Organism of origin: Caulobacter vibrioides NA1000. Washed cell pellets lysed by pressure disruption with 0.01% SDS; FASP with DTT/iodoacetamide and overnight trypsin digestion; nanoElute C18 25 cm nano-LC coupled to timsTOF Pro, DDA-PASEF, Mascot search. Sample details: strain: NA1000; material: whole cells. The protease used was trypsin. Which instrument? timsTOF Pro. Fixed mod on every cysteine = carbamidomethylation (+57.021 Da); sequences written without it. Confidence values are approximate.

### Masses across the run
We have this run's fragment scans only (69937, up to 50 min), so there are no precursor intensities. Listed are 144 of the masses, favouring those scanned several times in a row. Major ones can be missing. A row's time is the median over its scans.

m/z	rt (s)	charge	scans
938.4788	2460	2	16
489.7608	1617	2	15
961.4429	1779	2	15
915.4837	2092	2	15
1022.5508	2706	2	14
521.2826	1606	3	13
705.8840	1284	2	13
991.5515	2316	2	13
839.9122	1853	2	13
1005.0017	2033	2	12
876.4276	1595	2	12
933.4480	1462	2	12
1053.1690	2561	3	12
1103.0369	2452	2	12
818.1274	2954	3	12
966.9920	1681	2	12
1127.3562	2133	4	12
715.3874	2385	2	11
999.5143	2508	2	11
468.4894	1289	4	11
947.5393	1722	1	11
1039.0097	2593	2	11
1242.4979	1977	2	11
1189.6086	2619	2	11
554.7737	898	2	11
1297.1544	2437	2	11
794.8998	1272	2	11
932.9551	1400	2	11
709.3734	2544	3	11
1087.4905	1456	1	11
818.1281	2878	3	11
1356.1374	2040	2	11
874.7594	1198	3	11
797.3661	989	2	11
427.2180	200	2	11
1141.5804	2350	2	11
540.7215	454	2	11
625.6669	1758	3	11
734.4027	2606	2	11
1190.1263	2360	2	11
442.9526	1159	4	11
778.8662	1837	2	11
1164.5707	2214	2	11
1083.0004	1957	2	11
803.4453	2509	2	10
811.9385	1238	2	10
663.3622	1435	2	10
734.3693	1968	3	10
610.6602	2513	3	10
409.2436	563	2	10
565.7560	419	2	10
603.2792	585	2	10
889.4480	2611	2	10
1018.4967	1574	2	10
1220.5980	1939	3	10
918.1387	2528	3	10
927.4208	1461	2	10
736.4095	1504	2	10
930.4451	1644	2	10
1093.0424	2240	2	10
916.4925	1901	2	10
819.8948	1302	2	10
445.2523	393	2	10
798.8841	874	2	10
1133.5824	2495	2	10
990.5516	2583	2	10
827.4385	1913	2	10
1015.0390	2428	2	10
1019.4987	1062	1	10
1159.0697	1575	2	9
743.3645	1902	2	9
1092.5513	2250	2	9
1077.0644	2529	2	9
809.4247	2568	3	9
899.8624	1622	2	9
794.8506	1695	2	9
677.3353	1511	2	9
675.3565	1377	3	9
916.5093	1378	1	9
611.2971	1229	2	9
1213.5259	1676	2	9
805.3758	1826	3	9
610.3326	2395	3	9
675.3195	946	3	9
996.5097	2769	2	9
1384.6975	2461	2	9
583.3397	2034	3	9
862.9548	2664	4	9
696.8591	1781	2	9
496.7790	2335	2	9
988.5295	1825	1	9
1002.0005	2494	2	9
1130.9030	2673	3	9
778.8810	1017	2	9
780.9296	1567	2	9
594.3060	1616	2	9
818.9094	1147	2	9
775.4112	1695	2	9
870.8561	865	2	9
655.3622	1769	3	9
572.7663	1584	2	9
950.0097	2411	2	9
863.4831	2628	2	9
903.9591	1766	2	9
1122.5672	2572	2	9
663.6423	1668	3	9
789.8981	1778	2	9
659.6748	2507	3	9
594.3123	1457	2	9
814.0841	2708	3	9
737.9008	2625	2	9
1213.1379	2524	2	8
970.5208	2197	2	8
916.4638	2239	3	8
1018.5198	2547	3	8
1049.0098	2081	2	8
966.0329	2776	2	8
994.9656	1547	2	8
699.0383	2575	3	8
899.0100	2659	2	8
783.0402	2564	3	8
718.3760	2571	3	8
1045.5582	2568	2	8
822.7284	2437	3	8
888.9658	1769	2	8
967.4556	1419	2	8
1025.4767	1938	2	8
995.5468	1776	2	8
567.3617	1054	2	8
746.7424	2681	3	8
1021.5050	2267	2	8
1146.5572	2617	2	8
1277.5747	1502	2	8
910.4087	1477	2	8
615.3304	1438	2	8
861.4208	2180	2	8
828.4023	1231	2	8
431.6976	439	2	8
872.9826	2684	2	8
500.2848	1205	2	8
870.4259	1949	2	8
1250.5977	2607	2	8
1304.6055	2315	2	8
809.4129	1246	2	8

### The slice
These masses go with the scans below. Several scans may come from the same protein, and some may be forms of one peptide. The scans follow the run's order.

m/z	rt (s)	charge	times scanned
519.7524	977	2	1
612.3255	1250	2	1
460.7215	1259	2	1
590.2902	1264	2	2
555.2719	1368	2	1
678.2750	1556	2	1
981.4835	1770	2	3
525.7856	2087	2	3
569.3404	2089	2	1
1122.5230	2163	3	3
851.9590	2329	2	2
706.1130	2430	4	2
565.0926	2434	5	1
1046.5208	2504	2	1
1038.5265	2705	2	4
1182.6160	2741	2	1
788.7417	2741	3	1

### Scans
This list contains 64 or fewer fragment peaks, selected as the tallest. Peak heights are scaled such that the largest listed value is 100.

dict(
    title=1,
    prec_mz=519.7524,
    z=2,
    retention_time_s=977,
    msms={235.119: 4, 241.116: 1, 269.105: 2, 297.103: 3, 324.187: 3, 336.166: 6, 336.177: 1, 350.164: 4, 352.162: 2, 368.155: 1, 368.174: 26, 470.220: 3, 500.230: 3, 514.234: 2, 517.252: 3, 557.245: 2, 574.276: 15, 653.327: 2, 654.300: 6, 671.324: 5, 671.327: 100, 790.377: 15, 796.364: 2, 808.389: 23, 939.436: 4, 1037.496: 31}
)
Proposed sequence: VMHPGPMNR - 99%
Source protein: Aspartate carbamoyltransferase catalytic subunit (pyrB, Q9A5K4)
Matched peaks:
235.119 int(HP)
269.105 int(MH)
336.166 y6++
350.164 b3-H2O
368.174 b3
470.220 y8++
500.230 y4-NH3
517.252 y4
557.245 y5-NH3
574.276 y5
654.300 y6-NH3
671.327 y6
808.389 y7
939.436 y8

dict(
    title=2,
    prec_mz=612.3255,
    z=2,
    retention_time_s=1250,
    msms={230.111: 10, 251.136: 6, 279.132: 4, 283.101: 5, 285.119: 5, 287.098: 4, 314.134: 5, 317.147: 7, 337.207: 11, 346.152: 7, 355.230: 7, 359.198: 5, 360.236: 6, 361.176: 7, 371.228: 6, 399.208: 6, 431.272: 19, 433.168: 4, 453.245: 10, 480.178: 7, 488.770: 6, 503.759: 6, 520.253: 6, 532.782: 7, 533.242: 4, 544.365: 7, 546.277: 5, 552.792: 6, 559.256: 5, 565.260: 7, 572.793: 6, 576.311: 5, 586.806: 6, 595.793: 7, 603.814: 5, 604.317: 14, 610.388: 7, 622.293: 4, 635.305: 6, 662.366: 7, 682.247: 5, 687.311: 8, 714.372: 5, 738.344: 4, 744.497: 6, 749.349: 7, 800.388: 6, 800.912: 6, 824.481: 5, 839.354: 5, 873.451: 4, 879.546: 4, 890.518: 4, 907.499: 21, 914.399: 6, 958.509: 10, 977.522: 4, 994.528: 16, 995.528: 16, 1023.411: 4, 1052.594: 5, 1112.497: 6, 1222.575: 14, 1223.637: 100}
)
Proposed sequence: TQSSFELAGKR - 99%
Source protein: Aspartate carbamoyltransferase catalytic subunit (pyrB, Q9A5K4)
Matched peaks:
230.111 b2
317.147 b3
337.207 y6++
360.236 y3
431.272 y4
488.770 y9-H2O++
533.242 b5-H2O
544.365 y5
552.792 y10-H2O++
603.814 parent-NH3++
907.499 y8
977.522 y9-NH3
994.528 y9
995.528 y9 M+1
1223.637 parent

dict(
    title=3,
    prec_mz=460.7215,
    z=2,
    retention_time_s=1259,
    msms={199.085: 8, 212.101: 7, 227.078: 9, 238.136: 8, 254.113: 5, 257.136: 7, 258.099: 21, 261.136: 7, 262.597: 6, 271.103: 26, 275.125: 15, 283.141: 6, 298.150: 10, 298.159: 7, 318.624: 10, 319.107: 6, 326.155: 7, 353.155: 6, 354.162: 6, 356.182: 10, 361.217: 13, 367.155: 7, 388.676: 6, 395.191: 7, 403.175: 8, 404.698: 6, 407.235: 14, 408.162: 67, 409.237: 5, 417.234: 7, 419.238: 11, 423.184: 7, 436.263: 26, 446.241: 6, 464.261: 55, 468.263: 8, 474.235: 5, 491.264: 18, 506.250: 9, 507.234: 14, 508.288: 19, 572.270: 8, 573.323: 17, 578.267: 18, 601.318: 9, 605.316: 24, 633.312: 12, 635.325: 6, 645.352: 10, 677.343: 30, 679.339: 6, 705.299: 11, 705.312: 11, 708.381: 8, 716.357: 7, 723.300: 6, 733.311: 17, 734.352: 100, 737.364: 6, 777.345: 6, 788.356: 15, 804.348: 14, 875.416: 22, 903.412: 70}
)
Proposed sequence: WGVAVHHD - 99%
Source protein: Aspartate carbamoyltransferase catalytic subunit (pyrB, Q9A5K4)
Matched peaks:
271.103 y2
408.162 y3
507.234 y4
578.267 y5
677.343 y6
716.357 y7-H2O
734.352 y7

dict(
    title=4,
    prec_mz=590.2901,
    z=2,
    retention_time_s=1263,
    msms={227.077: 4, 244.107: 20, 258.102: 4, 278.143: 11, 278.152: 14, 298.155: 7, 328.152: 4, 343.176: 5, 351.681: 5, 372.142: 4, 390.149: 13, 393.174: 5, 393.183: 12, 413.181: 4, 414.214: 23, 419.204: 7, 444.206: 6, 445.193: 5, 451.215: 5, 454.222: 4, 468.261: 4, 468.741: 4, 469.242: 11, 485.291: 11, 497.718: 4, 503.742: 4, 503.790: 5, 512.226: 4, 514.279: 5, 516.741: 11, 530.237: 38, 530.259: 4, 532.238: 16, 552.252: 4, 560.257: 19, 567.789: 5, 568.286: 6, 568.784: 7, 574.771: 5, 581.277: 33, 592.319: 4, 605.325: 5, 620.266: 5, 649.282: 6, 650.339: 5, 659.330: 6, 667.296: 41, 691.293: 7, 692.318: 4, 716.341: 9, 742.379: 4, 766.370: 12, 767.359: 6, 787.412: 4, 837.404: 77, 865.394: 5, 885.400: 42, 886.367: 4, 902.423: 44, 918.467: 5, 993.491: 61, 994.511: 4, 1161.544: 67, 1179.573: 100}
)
Against scan 3, this peptide measures about 259.14 Da heavier. Moved by the same mass: that scan's y2 to 530.237 (y4 here), y3 to 667.296 (y5 here), y4 to 766.370 (y6 here), y5 to 837.404 (y7 here), y7 to 993.491 (y9 here).
Proposed sequence: WGVAVHHDMK - 99%
Source protein: Aspartate carbamoyltransferase catalytic subunit (pyrB, Q9A5K4)
Matched peaks:
244.107 b2
278.152 y2
343.176 b3
390.149 int(HHD)
393.183 y3
414.214 b4
419.204 y7++
468.741 y8++
512.226 y4-H2O
530.237 y4
581.277 parent-H2O++
649.282 y5-H2O
650.339 b6
667.296 y5
766.370 y6
837.404 y7
902.423 b8
918.467 y8-H2O
993.491 y9
1179.573 parent

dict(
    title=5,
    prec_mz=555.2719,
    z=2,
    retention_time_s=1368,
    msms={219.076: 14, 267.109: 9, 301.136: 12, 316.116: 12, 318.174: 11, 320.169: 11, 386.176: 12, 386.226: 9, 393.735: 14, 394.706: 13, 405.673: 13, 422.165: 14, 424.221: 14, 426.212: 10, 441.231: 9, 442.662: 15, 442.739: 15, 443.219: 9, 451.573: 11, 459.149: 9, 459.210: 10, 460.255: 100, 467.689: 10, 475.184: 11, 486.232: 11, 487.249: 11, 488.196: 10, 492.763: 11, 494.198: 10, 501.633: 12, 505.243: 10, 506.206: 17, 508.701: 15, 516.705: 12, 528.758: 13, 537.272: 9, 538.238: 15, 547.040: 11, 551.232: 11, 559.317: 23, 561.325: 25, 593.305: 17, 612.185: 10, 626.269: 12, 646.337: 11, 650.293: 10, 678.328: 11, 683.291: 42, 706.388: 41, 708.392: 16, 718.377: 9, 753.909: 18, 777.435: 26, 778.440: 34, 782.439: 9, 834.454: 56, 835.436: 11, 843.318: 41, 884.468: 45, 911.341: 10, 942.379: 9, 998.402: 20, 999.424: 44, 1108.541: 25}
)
Proposed sequence: M(ox)QGAFVPSTR - 99%
Source protein: Aspartate carbamoyltransferase catalytic subunit (pyrB, Q9A5K4)
Matched peaks:
443.219 y4-NH3
460.255 y4
551.232 b5
559.317 y5
650.293 b6
706.388 y6
777.435 y7
834.454 y8

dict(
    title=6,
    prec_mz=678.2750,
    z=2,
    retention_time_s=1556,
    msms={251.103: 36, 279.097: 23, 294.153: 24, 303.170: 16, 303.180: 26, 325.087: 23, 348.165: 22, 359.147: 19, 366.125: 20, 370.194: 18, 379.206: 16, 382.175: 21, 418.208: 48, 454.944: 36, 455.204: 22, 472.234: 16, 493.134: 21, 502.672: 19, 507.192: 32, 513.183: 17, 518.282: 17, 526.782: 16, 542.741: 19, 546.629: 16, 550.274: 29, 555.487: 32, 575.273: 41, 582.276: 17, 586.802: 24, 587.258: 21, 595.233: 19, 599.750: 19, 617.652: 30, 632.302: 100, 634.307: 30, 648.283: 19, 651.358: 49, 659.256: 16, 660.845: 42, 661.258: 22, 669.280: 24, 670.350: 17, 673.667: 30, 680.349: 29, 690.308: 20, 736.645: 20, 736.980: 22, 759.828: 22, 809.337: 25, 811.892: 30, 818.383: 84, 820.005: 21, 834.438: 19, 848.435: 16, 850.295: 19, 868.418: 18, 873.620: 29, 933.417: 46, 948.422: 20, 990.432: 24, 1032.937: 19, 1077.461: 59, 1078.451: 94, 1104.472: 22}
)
Proposed sequence: YDSGDWDVDQR - 99%
Source protein: DUF4159 domain-containing protein (CCNA_02916, A0A0H3CBS4)
Matched peaks:
251.103 a2
279.097 b2
303.180 y2
366.125 b3
418.208 y3
632.302 y5
669.280 parent-H2O++
818.383 y6
933.417 y7
990.432 y8
1077.461 y9

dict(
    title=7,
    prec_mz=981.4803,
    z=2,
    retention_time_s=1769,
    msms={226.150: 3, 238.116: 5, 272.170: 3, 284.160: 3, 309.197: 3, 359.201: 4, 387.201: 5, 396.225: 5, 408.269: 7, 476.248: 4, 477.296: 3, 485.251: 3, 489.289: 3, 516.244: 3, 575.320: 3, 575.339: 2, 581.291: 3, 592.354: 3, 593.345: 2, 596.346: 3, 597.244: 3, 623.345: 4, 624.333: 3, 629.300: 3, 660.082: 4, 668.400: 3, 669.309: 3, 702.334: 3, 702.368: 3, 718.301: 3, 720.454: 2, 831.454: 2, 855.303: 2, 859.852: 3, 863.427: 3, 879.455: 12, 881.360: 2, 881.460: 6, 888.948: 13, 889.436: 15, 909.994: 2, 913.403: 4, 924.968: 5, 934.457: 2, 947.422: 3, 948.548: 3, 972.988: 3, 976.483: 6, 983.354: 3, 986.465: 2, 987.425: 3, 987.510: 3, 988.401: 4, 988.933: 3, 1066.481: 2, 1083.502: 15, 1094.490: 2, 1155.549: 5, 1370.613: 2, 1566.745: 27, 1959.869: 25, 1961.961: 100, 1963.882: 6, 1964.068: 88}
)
Proposed sequence: NAPLPVSEAPPSTANEPDR - 90%
Source protein: Glutathione-regulated potassium-efflux system protein kefC (CCNA_03611, A0A0H3CDT7)
Matched peaks:
284.160 int(PVS)
387.201 y3
396.225 b4
476.248 b5-NH3
516.244 y4
575.320 b6-NH3
592.354 b6
623.345 int(PLPVSE)
879.455 b9
888.948 y17++
972.988 parent-NH3++
986.465 y9
1066.481 y10-NH3
1083.502 y10
1370.613 y13
1566.745 y15
1961.961 parent

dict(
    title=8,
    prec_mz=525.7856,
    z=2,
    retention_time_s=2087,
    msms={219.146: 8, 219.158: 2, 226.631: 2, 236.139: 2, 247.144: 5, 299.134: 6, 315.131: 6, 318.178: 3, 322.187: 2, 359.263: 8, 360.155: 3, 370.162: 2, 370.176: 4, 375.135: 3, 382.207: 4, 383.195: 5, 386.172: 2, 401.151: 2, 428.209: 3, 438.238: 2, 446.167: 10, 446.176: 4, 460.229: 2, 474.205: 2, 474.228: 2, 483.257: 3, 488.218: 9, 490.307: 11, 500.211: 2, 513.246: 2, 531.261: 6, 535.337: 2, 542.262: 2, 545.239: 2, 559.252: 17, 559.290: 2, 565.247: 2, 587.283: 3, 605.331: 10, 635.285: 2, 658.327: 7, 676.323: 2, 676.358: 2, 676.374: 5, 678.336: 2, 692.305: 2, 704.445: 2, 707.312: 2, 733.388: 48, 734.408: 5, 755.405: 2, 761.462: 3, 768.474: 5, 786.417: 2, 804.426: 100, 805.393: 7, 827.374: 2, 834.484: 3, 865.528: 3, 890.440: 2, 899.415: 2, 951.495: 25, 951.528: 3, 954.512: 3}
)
Proposed sequence: VFATTQLDR - 85%; alternatively other - 15%
Source protein: Pycsar effector protein domain-containing protein (CCNA_02787, A0A0H3CBI7)
Matched peaks:
247.144 b2
733.388 y6
786.417 y7-H2O
804.426 y7
951.495 y8

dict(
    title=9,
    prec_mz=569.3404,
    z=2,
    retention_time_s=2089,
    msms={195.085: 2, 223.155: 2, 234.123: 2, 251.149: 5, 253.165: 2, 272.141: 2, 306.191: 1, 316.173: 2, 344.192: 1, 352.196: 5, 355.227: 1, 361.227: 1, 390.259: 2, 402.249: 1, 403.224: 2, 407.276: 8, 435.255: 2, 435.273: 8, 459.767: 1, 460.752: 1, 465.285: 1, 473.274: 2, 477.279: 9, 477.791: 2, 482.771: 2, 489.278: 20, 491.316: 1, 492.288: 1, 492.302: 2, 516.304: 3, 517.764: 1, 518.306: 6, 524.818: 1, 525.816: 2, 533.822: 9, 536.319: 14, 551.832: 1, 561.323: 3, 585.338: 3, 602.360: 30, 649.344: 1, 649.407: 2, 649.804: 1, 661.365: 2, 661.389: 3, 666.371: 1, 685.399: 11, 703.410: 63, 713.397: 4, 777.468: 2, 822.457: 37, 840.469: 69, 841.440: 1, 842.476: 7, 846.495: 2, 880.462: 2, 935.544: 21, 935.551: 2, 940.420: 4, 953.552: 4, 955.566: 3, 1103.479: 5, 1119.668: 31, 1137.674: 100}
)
Proposed sequence: ALLHTLGASVR - 99%
Source protein: Aspartate carbamoyltransferase catalytic subunit (pyrB, Q9A5K4)
Matched peaks:
223.155 int(LH-CO)
251.149 int(LH)
344.192 y3-NH3
352.196 int(LHT)
407.276 a4
435.273 b4
465.285 int(LLHT)
473.274 b10-H2O++
477.279 y9++
489.278 y5
518.306 b5-H2O
524.818 y10-H2O++
533.822 y10++
536.319 b5
585.338 y6-NH3
602.360 y6
649.407 b6
685.399 y7-H2O
703.410 y7
777.468 b8
822.457 y8-H2O
840.469 y8
935.544 y9-H2O
953.552 y9
1137.674 parent

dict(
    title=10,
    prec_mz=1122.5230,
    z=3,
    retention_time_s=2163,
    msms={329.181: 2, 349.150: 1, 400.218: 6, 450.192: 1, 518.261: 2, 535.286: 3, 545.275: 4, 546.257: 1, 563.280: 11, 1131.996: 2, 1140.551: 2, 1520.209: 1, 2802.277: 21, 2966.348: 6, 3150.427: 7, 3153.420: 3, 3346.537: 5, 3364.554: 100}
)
Proposed sequence: TLNAYPQTTIDVVGHADSSGPDDYNQTLSER selected as M+1 - 55%; alternatively other - 45%
Source protein: Outer membrane protein (CCNA_00201, A0A0H3C5D4), if the peptide is right
Matched peaks:
329.181 b3
349.150 int(NAY)
400.218 b4
535.286 a5
545.275 b5-H2O
546.257 b5-NH3
563.280 b5
2802.277 y26
3150.427 y29
3364.554 parent

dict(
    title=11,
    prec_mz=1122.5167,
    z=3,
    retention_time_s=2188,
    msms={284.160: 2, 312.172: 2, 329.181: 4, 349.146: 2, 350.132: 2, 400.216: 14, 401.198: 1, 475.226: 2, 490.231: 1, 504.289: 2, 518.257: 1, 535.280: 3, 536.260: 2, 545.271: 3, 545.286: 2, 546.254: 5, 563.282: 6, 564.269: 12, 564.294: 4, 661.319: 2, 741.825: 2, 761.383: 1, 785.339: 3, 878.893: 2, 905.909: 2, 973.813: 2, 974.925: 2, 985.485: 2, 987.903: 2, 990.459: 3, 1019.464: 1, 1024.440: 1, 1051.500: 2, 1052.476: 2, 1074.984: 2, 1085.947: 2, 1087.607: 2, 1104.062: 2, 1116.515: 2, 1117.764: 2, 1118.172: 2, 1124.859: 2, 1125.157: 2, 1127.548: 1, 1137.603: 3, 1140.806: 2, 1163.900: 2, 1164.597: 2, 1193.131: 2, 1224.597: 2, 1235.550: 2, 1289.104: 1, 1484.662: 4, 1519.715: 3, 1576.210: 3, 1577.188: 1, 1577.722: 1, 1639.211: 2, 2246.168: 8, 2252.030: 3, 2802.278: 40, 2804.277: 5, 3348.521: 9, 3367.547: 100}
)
Proposed sequence: TLNAYPQ(deam)TTIDVVGHADSSGPDDYNQTLSER - 30%; alternatively TLNAYPQTTIDVVGHADSSGPDDYNQTLSER selected as M+1 - 5%; alternatively other - 65%
Source protein: Outer membrane protein (CCNA_00201, A0A0H3C5D4), if the peptide is right
Matched peaks for the first candidate:
329.181 b3
400.216 b4
545.271 b5-H2O
546.254 b5-NH3
563.282 b5
974.925 y18++
1024.440 y19++
1116.515 parent-H2O+++
1289.104 y24++
1576.210 y29++

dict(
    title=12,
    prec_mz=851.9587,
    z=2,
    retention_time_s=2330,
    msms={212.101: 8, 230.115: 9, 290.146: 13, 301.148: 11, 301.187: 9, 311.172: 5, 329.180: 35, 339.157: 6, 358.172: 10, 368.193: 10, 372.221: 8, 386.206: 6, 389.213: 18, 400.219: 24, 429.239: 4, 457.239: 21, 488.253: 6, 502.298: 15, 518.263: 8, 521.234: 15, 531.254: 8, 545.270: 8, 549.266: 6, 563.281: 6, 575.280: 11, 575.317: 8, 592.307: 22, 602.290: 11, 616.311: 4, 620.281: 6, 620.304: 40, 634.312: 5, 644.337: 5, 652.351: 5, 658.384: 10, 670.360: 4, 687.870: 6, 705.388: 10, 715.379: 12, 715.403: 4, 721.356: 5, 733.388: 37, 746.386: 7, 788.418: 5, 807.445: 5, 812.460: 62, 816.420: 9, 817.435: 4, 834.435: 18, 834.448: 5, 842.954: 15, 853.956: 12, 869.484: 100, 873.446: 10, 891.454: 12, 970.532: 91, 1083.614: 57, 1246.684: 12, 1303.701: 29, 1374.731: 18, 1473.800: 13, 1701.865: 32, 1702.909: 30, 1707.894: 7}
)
Proposed sequence: ASAVAGYLTGPGGVLVDR - 99%
Source protein: Outer membrane protein (CCNA_00201, A0A0H3C5D4)
Matched peaks:
212.101 b3-H2O
230.115 b3
290.146 y2
301.187 a4
311.172 b4-H2O
329.180 b4
372.221 a5
389.213 y3
400.219 b5
457.239 b6
502.298 y4
592.307 a7
602.290 b7-H2O
620.304 b7
652.351 y13++
658.384 y6
687.870 y14++
705.388 a8
715.379 b8-H2O
715.403 y7
733.388 b8
807.445 y17-H2O++
812.460 y8
816.420 b9-H2O
834.435 b9
842.954 parent-H2O++
869.484 y9
873.446 b10-H2O
891.454 b10
970.532 y10
1083.614 y11
1246.684 y12
1303.701 y13
1374.731 y14
1473.800 y15
1702.909 parent

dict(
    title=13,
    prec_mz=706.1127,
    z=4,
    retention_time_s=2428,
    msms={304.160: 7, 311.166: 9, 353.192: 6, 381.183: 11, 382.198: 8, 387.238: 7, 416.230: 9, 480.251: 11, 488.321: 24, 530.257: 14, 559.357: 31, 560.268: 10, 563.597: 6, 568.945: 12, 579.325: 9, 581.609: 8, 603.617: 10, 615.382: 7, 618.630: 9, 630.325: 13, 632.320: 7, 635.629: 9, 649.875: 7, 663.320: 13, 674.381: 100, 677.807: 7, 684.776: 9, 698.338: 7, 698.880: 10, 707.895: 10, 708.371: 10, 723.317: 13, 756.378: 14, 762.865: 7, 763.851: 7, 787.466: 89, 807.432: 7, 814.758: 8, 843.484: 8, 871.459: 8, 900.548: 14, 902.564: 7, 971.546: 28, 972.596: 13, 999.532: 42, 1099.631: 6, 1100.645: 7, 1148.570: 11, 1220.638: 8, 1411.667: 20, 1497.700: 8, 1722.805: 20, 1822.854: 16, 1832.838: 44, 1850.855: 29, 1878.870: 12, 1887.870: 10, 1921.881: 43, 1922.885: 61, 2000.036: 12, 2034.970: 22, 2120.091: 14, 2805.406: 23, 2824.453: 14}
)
Proposed sequence: VSGHVVNAGDGQHEHPTQALLDALSIR - 90%
Source protein: Aspartate carbamoyltransferase catalytic subunit (pyrB, Q9A5K4)
Matched peaks:
353.192 a4
381.183 b4
480.251 b5
488.321 y4
559.357 y5
579.325 b6
674.381 y6
762.865 b15++
787.466 y7
900.548 y8
1099.631 y10
1722.805 b17
1822.854 a18
1832.838 b18-H2O
1850.855 b18
1921.881 b19
1922.885 b19 M+1
2034.970 b20

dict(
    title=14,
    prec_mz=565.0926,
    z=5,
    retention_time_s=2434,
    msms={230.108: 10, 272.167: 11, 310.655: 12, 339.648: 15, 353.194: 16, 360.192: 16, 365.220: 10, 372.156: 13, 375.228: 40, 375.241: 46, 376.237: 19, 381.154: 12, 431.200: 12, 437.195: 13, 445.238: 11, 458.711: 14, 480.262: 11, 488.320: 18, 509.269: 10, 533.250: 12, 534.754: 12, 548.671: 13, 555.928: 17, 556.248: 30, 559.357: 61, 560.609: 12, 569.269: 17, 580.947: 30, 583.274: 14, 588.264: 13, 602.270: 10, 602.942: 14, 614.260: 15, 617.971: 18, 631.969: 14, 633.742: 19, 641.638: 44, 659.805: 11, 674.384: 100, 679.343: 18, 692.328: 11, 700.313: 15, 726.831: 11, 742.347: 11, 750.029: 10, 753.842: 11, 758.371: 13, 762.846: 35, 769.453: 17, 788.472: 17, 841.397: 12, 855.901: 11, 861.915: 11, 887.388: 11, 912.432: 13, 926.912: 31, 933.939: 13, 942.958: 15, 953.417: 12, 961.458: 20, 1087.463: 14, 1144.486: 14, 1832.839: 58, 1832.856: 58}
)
Same neutral mass as scan 13, in a different charge state and at about the same time. The peaks in common include that scan's b5, y4, y5 and y6.
Proposed sequence: VSGHVVNAGDGQHEHPTQALLDALSIR - 90%
Source protein: Aspartate carbamoyltransferase catalytic subunit (pyrB, Q9A5K4)
Matched peaks:
375.241 y3
480.262 b5
488.320 y4
559.357 y5
674.384 y6
753.842 b15-H2O++
762.846 b15++
769.453 y7-H2O
861.915 b17++
961.458 b19++
1832.839 b18-H2O

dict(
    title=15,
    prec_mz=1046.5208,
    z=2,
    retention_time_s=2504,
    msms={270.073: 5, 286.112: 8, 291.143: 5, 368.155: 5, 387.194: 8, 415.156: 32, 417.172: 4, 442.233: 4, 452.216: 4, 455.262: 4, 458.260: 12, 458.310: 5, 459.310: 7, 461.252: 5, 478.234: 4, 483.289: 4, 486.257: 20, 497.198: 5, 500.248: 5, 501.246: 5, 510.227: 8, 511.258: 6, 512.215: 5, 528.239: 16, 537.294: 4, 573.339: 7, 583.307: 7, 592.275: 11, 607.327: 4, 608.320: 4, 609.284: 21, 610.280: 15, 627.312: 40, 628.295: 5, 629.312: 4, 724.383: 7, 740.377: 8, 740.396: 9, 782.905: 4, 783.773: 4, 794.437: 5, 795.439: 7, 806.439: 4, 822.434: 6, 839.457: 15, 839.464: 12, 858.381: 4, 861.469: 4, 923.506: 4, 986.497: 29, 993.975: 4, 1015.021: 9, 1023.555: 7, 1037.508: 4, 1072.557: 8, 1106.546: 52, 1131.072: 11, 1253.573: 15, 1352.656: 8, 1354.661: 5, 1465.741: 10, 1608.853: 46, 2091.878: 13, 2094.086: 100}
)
Proposed sequence: NGDQIVLVM(ox)PSDVTFAVDR - 90%
Source protein: Outer membrane protein (CCNA_00201, A0A0H3C5D4)
Matched peaks:
270.073 b3-NH3
415.156 b4
442.233 y4-H2O
500.248 a5
510.227 b5-H2O
528.239 b5
607.327 y5
610.280 b6-NH3
627.312 b6
740.396 b7
782.905 y14++
822.434 b8-NH3
839.457 y15++
839.464 b8
986.497 b9
1037.508 parent-H2O++
1106.546 y10
1253.573 y11
1352.656 y12
1465.741 y13

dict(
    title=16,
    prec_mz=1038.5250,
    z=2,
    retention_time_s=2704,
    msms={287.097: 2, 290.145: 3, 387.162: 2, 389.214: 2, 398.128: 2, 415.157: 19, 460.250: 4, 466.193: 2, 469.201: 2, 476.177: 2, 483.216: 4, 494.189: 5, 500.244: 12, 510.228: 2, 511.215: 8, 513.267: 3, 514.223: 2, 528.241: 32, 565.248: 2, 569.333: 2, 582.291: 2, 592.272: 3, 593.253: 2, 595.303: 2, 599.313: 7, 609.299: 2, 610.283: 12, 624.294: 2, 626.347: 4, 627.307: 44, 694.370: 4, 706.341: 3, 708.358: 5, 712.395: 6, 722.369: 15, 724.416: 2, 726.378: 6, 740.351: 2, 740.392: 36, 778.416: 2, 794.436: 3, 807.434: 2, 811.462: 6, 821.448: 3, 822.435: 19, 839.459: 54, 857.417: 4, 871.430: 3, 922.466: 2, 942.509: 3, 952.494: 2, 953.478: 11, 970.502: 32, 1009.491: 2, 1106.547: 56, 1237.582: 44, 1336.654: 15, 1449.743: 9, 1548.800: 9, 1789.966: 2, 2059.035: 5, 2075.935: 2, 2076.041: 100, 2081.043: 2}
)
Compared with scan 15, this peptide measures about 15.99 Da lighter. The peaks in common include that scan's b4, b5, b6, b7, b8 and y10. Moved by the same mass: that scan's b9 to 970.502, y11 to 1237.582, y12 to 1336.654, y13 to 1449.743.
Proposed sequence: NGDQIVLVMPSDVTFAVDR - 99%
Source protein: Outer membrane protein (CCNA_00201, A0A0H3C5D4)
Matched peaks:
287.097 b3
290.145 y2
387.162 a4
389.214 y3
398.128 b4-NH3
415.157 b4
460.250 y4
500.244 a5
510.228 b5-H2O
511.215 b5-NH3
528.241 b5
599.313 a6
609.299 b6-H2O
610.283 b6-NH3
627.307 b6
708.358 y6
712.395 a7
740.392 b7
807.434 y7
811.462 a8
821.448 b8-H2O
822.435 b8-NH3
839.459 b8
922.466 y8
942.509 a9
952.494 b9-H2O
953.478 b9-NH3
970.502 b9
1009.491 y9
1106.547 y10
1237.582 y11
1336.654 y12
1449.743 y13
1548.800 y14
1789.966 y16
2076.041 parent

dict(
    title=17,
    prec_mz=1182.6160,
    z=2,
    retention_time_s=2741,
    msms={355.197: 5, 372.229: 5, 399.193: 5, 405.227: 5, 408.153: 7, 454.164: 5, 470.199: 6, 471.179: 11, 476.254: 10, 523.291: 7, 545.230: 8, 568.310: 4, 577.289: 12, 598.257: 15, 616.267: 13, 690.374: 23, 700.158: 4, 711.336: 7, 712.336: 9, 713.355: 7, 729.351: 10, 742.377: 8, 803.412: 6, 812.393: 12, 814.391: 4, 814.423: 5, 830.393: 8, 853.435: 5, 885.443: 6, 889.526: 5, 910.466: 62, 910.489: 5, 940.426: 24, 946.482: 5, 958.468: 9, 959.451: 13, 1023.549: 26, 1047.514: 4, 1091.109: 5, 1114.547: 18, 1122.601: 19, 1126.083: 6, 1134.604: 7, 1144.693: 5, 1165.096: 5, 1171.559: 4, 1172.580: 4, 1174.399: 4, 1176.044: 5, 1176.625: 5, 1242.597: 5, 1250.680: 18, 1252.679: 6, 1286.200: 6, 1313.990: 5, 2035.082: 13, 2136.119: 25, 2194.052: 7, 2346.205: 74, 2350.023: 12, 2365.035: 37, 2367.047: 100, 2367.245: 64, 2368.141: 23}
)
Proposed sequence: NNTGTGALTGAGVGAVLGYLTNTNK - 99%
Source protein: Outer membrane protein (CCNA_00201, A0A0H3C5D4)
Matched peaks:
470.199 b5-H2O
471.179 b5-NH3
476.254 y4
545.230 b6
577.289 y5
598.257 b7-H2O
616.267 b7
690.374 y6
711.336 b8-H2O
712.336 b8-NH3
729.351 b8
812.393 b9-H2O
830.393 b9
853.435 y7
910.466 y8
910.489 y19++
958.468 b11
1023.549 y9
1114.547 b13
1122.601 y10
1171.559 b14
1176.625 y11-NH3
1242.597 b15
1250.680 y12
2035.082 y22
2136.119 y23

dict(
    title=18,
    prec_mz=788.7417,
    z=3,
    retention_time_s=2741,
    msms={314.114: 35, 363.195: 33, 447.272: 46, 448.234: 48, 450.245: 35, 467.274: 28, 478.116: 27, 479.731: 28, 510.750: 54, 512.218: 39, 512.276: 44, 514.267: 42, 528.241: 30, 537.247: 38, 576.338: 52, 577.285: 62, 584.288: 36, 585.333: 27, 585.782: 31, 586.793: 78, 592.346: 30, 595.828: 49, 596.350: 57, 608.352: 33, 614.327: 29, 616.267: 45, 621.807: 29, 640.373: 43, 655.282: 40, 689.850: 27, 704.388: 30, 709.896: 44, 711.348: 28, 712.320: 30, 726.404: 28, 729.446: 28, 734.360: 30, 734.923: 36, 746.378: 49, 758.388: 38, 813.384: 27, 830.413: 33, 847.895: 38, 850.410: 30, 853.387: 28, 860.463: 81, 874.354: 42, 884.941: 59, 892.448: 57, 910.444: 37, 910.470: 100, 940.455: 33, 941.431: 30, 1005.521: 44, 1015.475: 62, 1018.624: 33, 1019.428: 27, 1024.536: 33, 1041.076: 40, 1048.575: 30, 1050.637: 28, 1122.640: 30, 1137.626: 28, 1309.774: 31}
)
The same neutral mass as scan 17, in a different charge state and at about the same time. Recurring here: scan 17's b7, b9, y5 and y8.
Proposed sequence: NNTGTGALTGAGVGAVLGYLTNTNK - 90%
Source protein: Outer membrane protein (CCNA_00201, A0A0H3C5D4)
Matched peaks:
512.276 y9++
577.285 y5
616.267 b7
711.348 b8-H2O
712.320 b8-NH3
813.384 b9-NH3
830.413 b9
892.448 y8-H2O
910.470 y8
940.455 b11-H2O
941.431 b11-NH3
1005.521 y9-H2O
1015.475 b12

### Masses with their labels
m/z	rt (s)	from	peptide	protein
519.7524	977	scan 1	VMHPGPMNR	pyrB
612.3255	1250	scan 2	TQSSFELAGKR	pyrB
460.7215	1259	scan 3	WGVAVHHD	pyrB
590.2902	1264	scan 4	WGVAVHHDMK	pyrB
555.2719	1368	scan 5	M(ox)QGAFVPSTR	pyrB
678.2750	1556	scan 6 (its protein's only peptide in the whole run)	YDSGDWDVDQR	DUF4159 domain-containing protein (A0A0H3CBS4) (rests on one peptide)
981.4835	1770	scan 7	NAPLPVSEAPPSTANEPDR	Glutathione-regulated potassium-efflux system protein kefC (A0A0H3CDT7)
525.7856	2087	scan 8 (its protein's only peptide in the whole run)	VFATTQLDR	Pycsar effector protein domain-containing protein (A0A0H3CBI7) (rests on one peptide)
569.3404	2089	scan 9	ALLHTLGASVR	pyrB
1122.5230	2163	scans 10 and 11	TLNAYPQTTIDVVGHADSSGPDDYNQTLSER selected as M+1 (uncertain)	Outer membrane protein (A0A0H3C5D4), if the peptide is right
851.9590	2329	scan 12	ASAVAGYLTGPGGVLVDR	Outer membrane protein (A0A0H3C5D4)
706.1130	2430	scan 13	VSGHVVNAGDGQHEHPTQALLDALSIR	pyrB
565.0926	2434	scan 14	VSGHVVNAGDGQHEHPTQALLDALSIR	pyrB
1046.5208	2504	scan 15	NGDQIVLVM(ox)PSDVTFAVDR	Outer membrane protein (A0A0H3C5D4)
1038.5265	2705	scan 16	NGDQIVLVMPSDVTFAVDR	Outer membrane protein (A0A0H3C5D4)
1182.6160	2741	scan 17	NNTGTGALTGAGVGAVLGYLTNTNK	Outer membrane protein (A0A0H3C5D4)
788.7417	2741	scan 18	NNTGTGALTGAGVGAVLGYLTNTNK	Outer membrane protein (A0A0H3C5D4)

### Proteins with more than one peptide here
- Scans 1, 2, 3, 4, 5, 9, 13 and 14: 7 peptides of Aspartate carbamoyltransferase catalytic subunit (pyrB, Q9A5K4). These scans cover residues 79-89, 142-168, 196-206, 221-230, 249-258 and 280-288 of its 332 residues.
- Scans 12, 15, 16, 17 and 18: 3 peptides of Outer membrane protein (CCNA_00201, A0A0H3C5D4). These scans cover residues 36-60, 107-125 and 174-191 of its 226 residues. Scans 10 and 11 may belong here too.